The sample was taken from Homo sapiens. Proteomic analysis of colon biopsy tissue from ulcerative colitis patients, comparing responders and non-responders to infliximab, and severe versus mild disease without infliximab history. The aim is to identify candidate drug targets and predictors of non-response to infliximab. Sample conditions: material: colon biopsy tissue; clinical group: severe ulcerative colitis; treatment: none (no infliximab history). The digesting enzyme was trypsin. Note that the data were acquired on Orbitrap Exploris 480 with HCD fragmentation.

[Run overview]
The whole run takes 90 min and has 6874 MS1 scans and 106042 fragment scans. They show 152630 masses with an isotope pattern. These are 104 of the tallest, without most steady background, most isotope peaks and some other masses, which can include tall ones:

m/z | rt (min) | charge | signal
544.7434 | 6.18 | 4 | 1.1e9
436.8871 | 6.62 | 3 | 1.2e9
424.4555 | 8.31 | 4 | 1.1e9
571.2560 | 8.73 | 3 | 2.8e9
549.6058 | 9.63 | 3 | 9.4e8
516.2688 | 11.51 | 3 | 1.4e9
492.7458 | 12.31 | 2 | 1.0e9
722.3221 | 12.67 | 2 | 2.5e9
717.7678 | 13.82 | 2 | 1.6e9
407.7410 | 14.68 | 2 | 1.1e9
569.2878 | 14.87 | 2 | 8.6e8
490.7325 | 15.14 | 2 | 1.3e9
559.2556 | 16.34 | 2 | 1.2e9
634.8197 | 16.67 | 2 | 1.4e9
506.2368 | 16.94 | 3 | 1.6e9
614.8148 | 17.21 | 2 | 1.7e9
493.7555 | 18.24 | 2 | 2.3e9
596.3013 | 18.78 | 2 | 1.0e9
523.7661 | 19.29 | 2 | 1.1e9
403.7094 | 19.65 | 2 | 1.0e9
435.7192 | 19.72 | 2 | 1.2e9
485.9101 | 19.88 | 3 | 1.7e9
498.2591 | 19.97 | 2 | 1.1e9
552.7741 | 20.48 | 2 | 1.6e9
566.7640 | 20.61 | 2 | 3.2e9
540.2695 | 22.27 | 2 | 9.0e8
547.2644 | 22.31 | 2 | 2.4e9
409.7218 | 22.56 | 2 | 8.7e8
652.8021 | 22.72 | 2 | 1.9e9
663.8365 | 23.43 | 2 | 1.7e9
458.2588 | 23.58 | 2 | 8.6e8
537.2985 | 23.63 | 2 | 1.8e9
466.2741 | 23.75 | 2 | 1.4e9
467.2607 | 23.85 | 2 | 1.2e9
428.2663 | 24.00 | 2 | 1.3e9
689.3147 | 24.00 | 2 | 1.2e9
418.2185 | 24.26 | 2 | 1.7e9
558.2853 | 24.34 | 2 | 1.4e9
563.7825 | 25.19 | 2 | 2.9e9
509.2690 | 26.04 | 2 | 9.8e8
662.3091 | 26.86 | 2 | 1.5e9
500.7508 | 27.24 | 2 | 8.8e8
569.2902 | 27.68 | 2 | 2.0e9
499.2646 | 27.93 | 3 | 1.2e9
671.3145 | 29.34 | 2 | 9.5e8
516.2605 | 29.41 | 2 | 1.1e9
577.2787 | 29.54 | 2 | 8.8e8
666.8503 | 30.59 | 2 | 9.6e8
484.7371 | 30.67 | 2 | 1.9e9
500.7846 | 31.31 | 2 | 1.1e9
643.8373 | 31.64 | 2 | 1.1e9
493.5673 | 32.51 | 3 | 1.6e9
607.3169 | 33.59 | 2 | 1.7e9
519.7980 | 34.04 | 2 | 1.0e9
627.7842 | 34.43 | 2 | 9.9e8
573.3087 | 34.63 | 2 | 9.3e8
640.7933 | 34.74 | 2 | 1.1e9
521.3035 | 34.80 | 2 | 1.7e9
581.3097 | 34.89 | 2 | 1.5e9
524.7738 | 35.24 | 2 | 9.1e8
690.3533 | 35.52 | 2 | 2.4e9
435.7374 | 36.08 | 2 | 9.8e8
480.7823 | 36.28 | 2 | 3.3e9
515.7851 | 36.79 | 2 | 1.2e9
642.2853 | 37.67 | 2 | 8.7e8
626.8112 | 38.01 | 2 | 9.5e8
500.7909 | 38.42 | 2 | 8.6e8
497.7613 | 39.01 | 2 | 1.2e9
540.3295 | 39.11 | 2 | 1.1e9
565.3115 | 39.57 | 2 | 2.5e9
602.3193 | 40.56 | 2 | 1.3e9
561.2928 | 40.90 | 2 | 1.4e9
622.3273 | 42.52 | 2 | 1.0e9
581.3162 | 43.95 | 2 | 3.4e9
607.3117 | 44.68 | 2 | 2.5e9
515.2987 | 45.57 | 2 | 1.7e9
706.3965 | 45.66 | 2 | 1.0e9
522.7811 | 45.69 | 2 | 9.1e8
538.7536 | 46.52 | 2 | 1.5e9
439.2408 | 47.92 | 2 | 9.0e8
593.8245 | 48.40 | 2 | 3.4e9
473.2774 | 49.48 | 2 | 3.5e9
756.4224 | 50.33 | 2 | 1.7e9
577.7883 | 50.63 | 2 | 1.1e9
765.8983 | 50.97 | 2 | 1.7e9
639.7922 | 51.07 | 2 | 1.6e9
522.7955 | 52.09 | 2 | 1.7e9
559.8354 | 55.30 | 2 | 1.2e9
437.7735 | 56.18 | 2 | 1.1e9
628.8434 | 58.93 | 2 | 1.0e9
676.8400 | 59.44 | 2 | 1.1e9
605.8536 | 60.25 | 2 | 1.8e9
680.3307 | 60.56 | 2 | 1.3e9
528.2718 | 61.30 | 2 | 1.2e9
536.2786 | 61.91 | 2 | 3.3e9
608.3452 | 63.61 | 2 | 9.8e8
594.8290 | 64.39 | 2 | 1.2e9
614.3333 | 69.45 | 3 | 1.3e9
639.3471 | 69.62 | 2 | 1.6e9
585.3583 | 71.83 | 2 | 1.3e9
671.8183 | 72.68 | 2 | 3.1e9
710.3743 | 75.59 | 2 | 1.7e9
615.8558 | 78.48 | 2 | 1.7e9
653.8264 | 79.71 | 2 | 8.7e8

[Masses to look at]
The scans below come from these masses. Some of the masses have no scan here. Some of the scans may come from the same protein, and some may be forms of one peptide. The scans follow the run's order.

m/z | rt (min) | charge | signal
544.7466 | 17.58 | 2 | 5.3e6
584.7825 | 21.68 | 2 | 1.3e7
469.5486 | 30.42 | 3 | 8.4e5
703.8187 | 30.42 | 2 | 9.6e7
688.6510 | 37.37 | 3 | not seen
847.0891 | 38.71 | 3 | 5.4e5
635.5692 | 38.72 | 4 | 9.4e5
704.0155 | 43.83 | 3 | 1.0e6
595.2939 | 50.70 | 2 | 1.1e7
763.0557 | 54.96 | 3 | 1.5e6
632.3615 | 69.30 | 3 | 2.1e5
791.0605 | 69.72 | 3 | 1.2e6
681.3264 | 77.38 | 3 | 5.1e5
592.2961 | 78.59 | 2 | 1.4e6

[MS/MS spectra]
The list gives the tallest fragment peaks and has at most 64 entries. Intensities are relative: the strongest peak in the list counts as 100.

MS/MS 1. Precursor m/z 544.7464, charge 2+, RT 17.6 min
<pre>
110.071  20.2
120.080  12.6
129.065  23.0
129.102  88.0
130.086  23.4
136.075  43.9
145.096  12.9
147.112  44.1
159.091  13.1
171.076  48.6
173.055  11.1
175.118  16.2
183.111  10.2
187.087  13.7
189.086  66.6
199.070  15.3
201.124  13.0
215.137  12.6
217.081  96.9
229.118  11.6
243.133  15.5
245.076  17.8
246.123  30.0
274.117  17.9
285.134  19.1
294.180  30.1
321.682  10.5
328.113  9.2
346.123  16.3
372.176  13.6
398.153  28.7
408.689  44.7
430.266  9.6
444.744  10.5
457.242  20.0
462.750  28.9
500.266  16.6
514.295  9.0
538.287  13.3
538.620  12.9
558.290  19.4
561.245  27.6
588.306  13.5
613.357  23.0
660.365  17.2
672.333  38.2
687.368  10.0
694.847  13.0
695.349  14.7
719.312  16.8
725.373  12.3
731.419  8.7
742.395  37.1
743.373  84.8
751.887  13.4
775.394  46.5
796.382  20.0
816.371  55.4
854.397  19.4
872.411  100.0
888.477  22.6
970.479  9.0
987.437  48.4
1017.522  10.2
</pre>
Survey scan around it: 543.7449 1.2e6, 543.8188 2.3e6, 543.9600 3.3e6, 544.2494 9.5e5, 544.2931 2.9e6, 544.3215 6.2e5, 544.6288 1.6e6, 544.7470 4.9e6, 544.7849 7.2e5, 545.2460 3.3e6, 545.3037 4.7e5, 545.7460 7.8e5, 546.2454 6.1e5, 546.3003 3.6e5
First choice: TDEANTYFK
Assignment confidence: 99%
From: Intelectin-1 (ITLN1, Q8WWA0)
Peak identities:
120.080  imm. F
129.102  y1-H2O
130.086  y1-NH3
136.075  imm. Y
147.112  y1
189.086  a2
199.070  b2-H2O
217.081  b2
245.076  int DE
294.180  y2
328.113  b3-H2O
346.123  b3
457.242  y3
558.290  y4
672.333  y5
743.373  y6
854.397  y7-H2O
872.411  y7
987.437  y8

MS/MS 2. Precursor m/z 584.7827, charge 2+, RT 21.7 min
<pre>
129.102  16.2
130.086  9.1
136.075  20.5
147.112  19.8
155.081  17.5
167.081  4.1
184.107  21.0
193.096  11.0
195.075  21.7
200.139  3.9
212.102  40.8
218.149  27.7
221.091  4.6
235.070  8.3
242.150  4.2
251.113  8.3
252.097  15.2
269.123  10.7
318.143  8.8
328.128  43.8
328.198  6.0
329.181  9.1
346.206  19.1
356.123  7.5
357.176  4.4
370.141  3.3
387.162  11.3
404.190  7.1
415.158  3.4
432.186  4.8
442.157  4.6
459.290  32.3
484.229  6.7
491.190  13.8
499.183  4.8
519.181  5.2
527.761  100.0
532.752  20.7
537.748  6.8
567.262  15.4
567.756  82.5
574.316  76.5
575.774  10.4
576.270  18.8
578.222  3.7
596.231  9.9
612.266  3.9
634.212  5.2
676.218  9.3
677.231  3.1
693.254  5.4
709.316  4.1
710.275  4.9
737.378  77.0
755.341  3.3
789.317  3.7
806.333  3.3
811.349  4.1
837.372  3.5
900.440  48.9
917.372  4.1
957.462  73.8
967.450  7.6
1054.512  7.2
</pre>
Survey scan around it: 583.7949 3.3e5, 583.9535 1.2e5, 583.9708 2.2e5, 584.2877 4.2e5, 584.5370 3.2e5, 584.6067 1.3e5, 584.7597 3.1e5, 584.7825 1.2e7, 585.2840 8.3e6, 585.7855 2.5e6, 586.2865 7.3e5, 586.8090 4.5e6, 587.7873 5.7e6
First choice: NPGYYDIQAK
Assignment confidence: 99%
From: Intelectin-1 (ITLN1, Q8WWA0) (or a close relative)
Peak identities:
129.102  y1-H2O
130.086  y1-NH3
136.075  imm. Y
147.112  y1
155.081  int PG
184.107  a2
193.096  int GY-CO
195.075  b2-NH3
200.139  y2-H2O
212.102  b2
218.149  y2
221.091  int GY
242.150  int IQ
251.113  b3-H2O
252.097  b3-NH3
269.123  b3
318.143  int PGY
328.198  y3-H2O
329.181  y3-NH3
346.206  y3
357.176  int DIQ
404.190  a4
415.158  b4-NH3
432.186  b4
442.157  int YYD
459.290  y4
499.183  int GYYD
527.761  y9 2+
574.316  y5
575.774  p-H2O 2+
576.270  p-NH3 2+
578.222  b5-NH3
596.231  int PGYYD
693.254  b6-NH3
709.316  int PGYYDI
710.275  b6
737.378  y6
806.333  b7-NH3
900.440  y7
957.462  y8
1054.512  y9

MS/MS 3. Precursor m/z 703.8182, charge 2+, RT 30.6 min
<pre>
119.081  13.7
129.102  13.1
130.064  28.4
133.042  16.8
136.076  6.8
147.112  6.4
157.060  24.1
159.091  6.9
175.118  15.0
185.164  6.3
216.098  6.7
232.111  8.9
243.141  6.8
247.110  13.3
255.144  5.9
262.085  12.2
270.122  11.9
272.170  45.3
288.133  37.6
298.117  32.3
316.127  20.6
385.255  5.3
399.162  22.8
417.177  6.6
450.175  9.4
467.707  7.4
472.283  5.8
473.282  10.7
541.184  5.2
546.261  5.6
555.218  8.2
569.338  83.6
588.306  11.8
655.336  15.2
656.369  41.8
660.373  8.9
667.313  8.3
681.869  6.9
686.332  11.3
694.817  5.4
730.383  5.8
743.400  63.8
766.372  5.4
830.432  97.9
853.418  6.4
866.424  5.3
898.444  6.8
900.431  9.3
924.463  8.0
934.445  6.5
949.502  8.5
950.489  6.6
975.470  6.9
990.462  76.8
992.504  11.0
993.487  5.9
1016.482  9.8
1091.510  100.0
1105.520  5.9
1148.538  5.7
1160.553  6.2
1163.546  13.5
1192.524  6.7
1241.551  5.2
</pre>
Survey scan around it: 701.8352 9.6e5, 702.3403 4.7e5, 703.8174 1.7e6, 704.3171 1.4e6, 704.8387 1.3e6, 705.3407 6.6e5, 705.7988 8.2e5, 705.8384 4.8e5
First choice: EWTC[Carbamidomethyl]SSSPSLPR
Assignment confidence: 99%
From: Intelectin-1 (ITLN1, Q8WWA0)
Peak identities:
133.042  imm. C(cam)
159.091  imm. W
175.118  y1
255.144  y2-NH3
262.085  int TC[Carbamidomethyl]
272.170  y2
288.133  a2
298.117  b2-H2O
316.127  b2
385.255  y3
399.162  b3-H2O
417.177  b3
472.283  y4
546.261  y10 2+
569.338  y5
656.369  y6
694.817  p-H2O 2+
743.400  y7
830.432  y8
990.462  y9
1091.510  y10

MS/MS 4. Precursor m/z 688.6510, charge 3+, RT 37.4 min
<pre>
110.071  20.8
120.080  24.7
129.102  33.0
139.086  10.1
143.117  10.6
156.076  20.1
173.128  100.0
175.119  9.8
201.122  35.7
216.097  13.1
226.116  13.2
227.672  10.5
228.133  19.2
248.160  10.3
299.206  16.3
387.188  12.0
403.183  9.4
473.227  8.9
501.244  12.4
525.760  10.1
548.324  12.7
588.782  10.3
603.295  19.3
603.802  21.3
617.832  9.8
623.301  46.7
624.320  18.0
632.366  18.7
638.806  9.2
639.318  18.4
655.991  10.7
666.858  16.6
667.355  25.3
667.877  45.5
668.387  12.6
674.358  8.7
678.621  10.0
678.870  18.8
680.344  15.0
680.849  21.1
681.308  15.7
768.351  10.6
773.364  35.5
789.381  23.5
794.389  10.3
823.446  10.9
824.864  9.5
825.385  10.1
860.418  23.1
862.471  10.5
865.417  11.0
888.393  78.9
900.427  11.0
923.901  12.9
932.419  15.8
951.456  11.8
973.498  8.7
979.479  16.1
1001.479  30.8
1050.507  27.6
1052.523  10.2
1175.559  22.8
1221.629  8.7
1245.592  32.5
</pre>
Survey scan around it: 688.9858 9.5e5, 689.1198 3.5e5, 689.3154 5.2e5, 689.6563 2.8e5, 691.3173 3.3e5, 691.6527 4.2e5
First choice: SITNNSSDPFLN[Deamidated]GGPYHSR
Assignment confidence: 90%
From: WW domain-containing transcription regulator protein 1 (WWTR1, Q9GZV5)
Peak identities:
110.071  imm. H
120.080  imm. F
173.128  a2
175.119  y1
201.122  b2
387.188  y7 2+
501.244  y9 2+
623.301  y11 2+
773.364  y7
824.864  y15 2+
888.393  y8
923.901  y17-NH3 2+
932.419  y17 2+
1001.479  y9
1245.592  y11

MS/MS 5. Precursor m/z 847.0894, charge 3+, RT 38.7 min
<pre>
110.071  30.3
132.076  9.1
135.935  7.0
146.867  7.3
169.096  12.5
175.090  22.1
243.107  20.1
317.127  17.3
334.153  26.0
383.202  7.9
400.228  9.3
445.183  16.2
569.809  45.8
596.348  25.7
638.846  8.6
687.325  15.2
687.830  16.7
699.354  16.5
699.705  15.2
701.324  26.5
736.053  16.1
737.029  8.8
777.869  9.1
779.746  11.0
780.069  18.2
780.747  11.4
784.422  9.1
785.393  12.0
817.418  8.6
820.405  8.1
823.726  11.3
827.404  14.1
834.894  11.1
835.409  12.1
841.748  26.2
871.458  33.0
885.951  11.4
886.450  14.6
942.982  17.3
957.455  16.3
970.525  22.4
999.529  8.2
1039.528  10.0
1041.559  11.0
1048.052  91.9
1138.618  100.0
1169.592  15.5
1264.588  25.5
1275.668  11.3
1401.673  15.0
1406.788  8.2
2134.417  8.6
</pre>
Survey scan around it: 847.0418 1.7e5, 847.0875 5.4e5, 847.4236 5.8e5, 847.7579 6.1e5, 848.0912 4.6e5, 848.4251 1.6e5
First choice: AMNQPLNHMNLHPAVSSTPVPQR
Assignment confidence: 99%
From: WW domain-containing transcription regulator protein 1 (WWTR1, Q9GZV5)
Peak identities:
110.071  imm. H
169.096  int PA
175.090  a2
243.107  int NQ
317.127  b3
383.202  y3-NH3
400.228  y3
445.183  b4
569.809  y11 2+
596.348  y5
701.324  b12 2+
784.422  y7
817.418  y15 2+
834.894  b15 2+
871.458  y8
885.951  y16 2+
886.450  y16 2+ isotope
942.982  y17 2+
970.525  y9
999.529  y18 2+
1039.528  y19-NH3 2+
1041.559  y10
1048.052  y19 2+
1138.618  y11
1264.588  b11
1275.668  y12

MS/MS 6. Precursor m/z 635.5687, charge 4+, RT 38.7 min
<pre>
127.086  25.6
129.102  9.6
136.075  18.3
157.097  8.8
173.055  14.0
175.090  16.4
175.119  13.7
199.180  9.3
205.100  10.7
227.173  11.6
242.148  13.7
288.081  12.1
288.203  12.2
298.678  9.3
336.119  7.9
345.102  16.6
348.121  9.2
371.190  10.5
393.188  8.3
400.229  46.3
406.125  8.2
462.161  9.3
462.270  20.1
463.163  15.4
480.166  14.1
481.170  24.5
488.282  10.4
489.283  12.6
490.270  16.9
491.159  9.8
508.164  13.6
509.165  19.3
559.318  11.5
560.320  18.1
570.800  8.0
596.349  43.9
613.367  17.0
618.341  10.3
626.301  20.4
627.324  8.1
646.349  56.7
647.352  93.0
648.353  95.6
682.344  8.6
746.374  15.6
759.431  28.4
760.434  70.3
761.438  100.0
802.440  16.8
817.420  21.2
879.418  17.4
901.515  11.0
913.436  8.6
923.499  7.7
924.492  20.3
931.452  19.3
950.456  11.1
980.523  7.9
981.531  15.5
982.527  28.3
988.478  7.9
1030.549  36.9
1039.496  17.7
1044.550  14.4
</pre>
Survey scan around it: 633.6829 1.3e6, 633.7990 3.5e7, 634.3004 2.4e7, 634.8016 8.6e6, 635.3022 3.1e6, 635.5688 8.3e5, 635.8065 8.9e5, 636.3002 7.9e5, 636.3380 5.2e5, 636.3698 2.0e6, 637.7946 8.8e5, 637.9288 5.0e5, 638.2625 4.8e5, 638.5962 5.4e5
The same neutral mass as scan 5, in a different charge state and at about the same time. The peaks in common include that scan's y3, y5 and y15 2+.
First choice: AMNQPLNHMNLHPAVSSTPVPQR
Assignment confidence: 60%
Lower-ranked matches: other (confidence 40%)
From: WW domain-containing transcription regulator protein 1 (WWTR1, Q9GZV5), if the peptide is right
Peak identities:
175.090  a2
175.119  y1
298.678  y5 2+
400.229  y3
596.349  y5
746.374  b21 3+
817.420  y15 2+
913.436  b17-NH3 2+

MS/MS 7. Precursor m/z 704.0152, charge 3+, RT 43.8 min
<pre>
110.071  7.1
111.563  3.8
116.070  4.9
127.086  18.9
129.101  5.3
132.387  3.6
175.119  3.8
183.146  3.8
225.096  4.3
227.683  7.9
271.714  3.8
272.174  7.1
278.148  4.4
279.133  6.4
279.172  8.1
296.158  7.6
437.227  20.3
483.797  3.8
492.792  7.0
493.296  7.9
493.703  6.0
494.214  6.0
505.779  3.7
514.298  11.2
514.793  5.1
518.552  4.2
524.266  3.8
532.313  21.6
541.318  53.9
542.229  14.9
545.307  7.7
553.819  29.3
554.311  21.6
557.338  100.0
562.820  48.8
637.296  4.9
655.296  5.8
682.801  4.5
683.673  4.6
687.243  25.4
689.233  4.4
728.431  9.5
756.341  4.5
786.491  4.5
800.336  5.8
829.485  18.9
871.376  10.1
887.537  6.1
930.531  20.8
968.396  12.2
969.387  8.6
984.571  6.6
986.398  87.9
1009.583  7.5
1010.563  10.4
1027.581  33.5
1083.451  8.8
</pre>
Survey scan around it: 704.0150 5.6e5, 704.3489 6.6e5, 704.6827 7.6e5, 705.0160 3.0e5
First choice: WLHSMTDDPPTTK[Carbamyl]PLTAR
Assignment confidence: 90%
From: NADH dehydrogenase [ubiquinone] 1 alpha subcomplex subunit 12 (NDUFA12, Q9UI09)
Peak identities:
110.071  imm. H
175.119  y1
225.096  int HS
272.174  a2
278.148  int PPT-H2O
279.172  y5 2+
296.158  int PPT
437.227  b3
493.703  b8 2+
505.779  y9-NH3 2+
514.298  y9 2+
524.266  b4
542.229  b9 2+
553.819  y10-H2O 2+
554.311  y10-NH3 2+
557.338  y5
562.820  y10 2+
637.296  b5-H2O
655.296  b5
682.801  b12-H2O 2+
728.431  y6
756.341  b6
829.485  y7
871.376  b7
930.531  y8
968.396  b8-H2O
986.398  b8
1009.583  y9-H2O
1010.563  y9-NH3
1027.581  y9
1083.451  b9

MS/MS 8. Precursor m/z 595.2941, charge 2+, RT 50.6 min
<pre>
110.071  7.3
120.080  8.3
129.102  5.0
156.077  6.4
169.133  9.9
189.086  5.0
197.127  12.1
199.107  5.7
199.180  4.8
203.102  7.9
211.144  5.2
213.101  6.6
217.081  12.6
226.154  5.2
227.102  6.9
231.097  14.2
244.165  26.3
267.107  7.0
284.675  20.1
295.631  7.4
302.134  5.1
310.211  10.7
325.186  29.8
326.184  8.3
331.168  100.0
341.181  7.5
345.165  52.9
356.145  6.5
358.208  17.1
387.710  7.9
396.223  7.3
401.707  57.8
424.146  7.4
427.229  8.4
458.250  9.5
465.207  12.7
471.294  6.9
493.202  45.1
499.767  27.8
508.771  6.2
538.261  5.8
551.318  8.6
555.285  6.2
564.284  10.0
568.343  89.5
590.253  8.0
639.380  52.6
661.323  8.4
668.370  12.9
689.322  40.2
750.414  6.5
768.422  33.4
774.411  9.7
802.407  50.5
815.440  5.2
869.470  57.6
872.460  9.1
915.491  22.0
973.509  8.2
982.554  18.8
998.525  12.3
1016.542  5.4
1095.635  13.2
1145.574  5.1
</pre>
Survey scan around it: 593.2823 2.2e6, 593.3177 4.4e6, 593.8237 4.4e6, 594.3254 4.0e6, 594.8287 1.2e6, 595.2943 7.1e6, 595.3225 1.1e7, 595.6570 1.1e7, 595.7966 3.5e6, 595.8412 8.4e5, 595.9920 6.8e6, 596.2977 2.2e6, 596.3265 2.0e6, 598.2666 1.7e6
First choice: TDTGFLQTLGH
Assignment confidence: 90%
From: Intelectin-1 (ITLN1, Q8WWA0)
Peak identities:
110.071  imm. H
120.080  imm. F
156.077  y1
189.086  a2
213.101  y2
217.081  b2
326.184  y3
427.229  y4
538.261  y5-NH3
555.285  y5
668.370  y6
815.440  y7
872.460  y8
973.509  y9

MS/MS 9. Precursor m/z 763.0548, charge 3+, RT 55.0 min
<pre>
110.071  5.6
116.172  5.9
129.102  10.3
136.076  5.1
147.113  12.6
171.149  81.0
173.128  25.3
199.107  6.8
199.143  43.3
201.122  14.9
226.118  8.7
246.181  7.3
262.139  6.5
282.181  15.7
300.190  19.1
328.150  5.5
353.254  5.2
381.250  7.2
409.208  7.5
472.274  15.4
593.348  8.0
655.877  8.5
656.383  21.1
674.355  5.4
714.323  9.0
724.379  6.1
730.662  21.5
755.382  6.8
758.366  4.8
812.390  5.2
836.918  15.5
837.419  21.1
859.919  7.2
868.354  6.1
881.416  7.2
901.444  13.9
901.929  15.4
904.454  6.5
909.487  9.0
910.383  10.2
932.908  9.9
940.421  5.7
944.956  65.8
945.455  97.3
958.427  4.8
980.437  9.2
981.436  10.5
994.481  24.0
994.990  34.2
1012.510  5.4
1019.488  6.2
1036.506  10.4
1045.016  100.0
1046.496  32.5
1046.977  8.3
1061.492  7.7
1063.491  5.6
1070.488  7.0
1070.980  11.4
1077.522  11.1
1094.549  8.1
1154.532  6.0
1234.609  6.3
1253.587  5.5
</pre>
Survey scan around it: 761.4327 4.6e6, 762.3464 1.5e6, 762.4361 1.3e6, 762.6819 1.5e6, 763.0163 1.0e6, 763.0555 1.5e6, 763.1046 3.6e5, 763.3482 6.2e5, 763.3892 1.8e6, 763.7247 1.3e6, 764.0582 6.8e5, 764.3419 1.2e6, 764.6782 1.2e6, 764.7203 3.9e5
First choice: VVTVSEYYLRPVSQQEFDK
Assignment confidence: 99%
From: G-patch domain and KOW motifs-containing protein (GPKOW, Q92917)
Peak identities:
129.102  y1-H2O
136.076  imm. Y
147.113  y1
171.149  a2
173.128  int VT-CO
199.143  b2
201.122  int VT
262.139  y2
282.181  b3-H2O
300.190  b3
381.250  b4-H2O
409.208  y3
755.382  y12 2+
836.918  y13 2+
837.419  y13 2+ isotope
901.444  y14 2+
944.956  y15 2+
945.455  y15 2+ isotope
994.481  y16 2+
994.990  y16 2+ isotope
1036.506  y17-NH3 2+
1045.016  y17 2+
1077.522  y9
1094.549  y18 2+

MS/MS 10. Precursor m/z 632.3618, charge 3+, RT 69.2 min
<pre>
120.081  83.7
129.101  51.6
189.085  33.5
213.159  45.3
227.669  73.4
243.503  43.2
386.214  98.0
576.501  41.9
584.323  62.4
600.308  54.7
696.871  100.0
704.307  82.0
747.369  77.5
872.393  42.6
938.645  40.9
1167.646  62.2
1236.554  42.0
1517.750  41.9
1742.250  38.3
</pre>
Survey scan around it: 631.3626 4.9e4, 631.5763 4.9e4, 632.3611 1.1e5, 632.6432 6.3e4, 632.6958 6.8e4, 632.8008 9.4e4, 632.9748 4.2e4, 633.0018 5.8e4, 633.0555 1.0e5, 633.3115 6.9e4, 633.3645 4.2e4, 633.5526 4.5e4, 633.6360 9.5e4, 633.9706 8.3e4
First choice: TSAQVIKPPLIFVDPNR
Assignment confidence: 90%
From: Treacle protein (TCOF1, Q13428)
Peak identities:
120.081  imm. F
189.085  b2
213.159  int VI
386.214  y3
584.323  y10 2+
600.308  y5
747.369  y6
1167.646  y10

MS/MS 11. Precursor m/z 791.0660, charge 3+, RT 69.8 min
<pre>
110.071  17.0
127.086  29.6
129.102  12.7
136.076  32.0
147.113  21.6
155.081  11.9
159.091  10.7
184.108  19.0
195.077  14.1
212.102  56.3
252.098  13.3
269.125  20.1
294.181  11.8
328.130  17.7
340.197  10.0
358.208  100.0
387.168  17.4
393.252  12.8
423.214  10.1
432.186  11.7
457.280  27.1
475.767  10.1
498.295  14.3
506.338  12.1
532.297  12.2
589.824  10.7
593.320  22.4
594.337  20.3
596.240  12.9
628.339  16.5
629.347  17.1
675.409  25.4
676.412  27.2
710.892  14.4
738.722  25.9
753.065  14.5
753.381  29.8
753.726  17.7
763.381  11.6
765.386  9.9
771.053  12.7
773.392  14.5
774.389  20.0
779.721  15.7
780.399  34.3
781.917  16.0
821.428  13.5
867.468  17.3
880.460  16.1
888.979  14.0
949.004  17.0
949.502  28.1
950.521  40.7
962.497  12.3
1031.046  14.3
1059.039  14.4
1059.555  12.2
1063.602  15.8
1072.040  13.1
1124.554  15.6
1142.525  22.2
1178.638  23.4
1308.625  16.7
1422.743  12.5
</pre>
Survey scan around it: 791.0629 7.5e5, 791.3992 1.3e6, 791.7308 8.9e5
Compared with scan 2, the neutral mass is about 1202.63 Da heavier. Recurring here: that scan's b2, b3, b4 and y1.
First choice: NPGYYDIQAK[Carbamyl]DLGIWHVPNK
Assignment confidence: 90%
From: Intelectin-1 (ITLN1, Q8WWA0) (or a close relative)
Peak identities:
110.071  imm. H
127.086  int PG-CO
129.102  y1-H2O
136.076  imm. Y
147.113  y1
155.081  int PG
159.091  imm. W
184.108  a2
195.077  b2-NH3
212.102  b2
252.098  b3-NH3
269.125  b3
340.197  y3-H2O
358.208  y3
423.214  int WHV
432.186  b4
457.280  y4
475.767  y8 2+
532.297  y9 2+
589.824  y10 2+
594.337  y5
596.240  int PGYYD
710.892  y12 2+
763.381  y6-NH3
880.460  y15-NH3 2+
888.979  y15 2+
950.521  y8
1063.602  y9
1072.040  y18-NH3 2+
1178.638  y10

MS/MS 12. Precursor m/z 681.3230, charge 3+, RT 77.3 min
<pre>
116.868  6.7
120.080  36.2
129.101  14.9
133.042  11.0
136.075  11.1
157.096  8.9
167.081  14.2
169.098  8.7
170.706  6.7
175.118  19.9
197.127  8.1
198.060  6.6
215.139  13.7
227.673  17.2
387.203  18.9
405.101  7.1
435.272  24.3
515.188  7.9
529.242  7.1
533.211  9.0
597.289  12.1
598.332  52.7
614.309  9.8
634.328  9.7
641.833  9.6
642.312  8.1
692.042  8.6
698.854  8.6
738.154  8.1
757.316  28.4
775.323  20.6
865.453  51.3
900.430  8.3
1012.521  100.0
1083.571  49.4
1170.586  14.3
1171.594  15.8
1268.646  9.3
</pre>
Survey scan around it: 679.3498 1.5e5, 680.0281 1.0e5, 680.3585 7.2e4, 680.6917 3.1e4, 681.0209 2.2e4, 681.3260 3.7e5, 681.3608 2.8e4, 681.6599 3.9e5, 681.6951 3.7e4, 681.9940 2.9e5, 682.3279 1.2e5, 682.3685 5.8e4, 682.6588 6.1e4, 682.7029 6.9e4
First choice: EIKDEC[Carbamidomethyl]PSAFD[Dehydrated]GLYFLR
Assignment confidence: 85%
Lower-ranked matches: other (confidence 15%)
From: Intelectin-1 (ITLN1, Q8WWA0)
Peak identities:
120.080  imm. F
133.042  imm. C(cam)
136.075  imm. Y
175.118  y1
215.139  a2
435.272  y3
597.289  b5-H2O
598.332  y4
634.328  y11 2+
757.316  b6-H2O
775.323  b6
865.453  y7
900.430  y15 2+
1012.521  y8
1083.571  y9
1170.586  y10
1171.594  y10 isotope

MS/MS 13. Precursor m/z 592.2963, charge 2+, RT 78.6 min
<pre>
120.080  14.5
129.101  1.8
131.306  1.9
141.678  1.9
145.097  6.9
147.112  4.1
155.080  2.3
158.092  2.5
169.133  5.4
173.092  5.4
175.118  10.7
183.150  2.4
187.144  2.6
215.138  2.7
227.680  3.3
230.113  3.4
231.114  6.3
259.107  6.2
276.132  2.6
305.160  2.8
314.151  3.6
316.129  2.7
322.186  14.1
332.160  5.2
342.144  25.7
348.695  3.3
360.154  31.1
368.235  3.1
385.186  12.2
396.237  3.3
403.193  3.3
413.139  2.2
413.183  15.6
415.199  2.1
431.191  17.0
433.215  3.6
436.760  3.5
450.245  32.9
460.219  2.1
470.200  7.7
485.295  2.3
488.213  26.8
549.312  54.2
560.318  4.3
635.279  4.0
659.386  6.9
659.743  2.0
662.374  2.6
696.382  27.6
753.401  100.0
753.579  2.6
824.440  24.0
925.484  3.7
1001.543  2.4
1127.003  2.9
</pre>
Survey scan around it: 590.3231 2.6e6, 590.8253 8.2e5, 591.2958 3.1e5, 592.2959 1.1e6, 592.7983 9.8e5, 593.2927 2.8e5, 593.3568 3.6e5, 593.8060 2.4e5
First choice: [Glu->pyro-Glu]-EFTAGFVQFR
Assignment confidence: 75%
Lower-ranked matches: other (confidence 25%)
From: Intelectin-1 (ITLN1, Q8WWA0), if the peptide is right
Peak identities:
120.080  imm. F
145.097  int TA-CO
155.080  int TA-H2O
158.092  y1-NH3
173.092  int TA
175.118  y1
230.113  int TAG
231.114  a2
259.107  b2
276.132  int QF
305.160  y2-NH3
322.186  y2
332.160  a3
342.144  b3-H2O
348.695  y5 2+
360.154  b3
403.193  a4
413.183  b4-H2O
431.191  b4
433.215  y3-NH3
450.245  y3
460.219  a5
470.200  b5-H2O
488.213  b5
549.312  y4
635.279  b6
696.382  y5
753.401  y6
824.440  y7
925.484  y8

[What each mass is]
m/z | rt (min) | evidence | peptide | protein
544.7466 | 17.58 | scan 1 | TDEANTYFK | ITLN1
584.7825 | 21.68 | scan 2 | NPGYYDIQAK | ITLN1 (or a close relative)
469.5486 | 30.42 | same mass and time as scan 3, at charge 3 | EWTC[Carbamidomethyl]SSSPSLPR | ITLN1
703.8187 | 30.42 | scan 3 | EWTC[Carbamidomethyl]SSSPSLPR | ITLN1
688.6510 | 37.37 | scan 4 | SITNNSSDPFLN[Deamidated]GGPYHSR | WWTR1
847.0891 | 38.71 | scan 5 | AMNQPLNHMNLHPAVSSTPVPQR | WWTR1
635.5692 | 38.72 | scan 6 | AMNQPLNHMNLHPAVSSTPVPQR (uncertain) | WWTR1, if the peptide is right
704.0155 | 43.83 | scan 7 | WLHSMTDDPPTTK[Carbamyl]PLTAR | NDUFA12
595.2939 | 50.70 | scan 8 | TDTGFLQTLGH | ITLN1
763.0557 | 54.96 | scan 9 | VVTVSEYYLRPVSQQEFDK | GPKOW
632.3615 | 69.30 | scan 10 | TSAQVIKPPLIFVDPNR | TCOF1
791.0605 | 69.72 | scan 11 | NPGYYDIQAK[Carbamyl]DLGIWHVPNK | ITLN1 (or a close relative)
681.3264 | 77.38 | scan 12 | EIKDEC[Carbamidomethyl]PSAFD[Dehydrated]GLYFLR | ITLN1
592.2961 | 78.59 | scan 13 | [Glu->pyro-Glu]-EFTAGFVQFR (uncertain) | ITLN1, if the peptide is right

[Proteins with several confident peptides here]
- Scans 1, 2, 3, 8, 11 and 12: 6 peptides of Intelectin-1 (ITLN1, Q8WWA0). These scans cover residues 19-39, 43-59, 136-155 and 171-181 of its 313 residues. 2 of the peptides could also come from a close relative. Scan 13 may belong here too.
- Scans 4 and 5: 2 peptides of WW domain-containing transcription regulator protein 1 (WWTR1, Q9GZV5). These scans cover residues 158-180 and 290-308 of its 400 residues. Scan 6 may belong here too.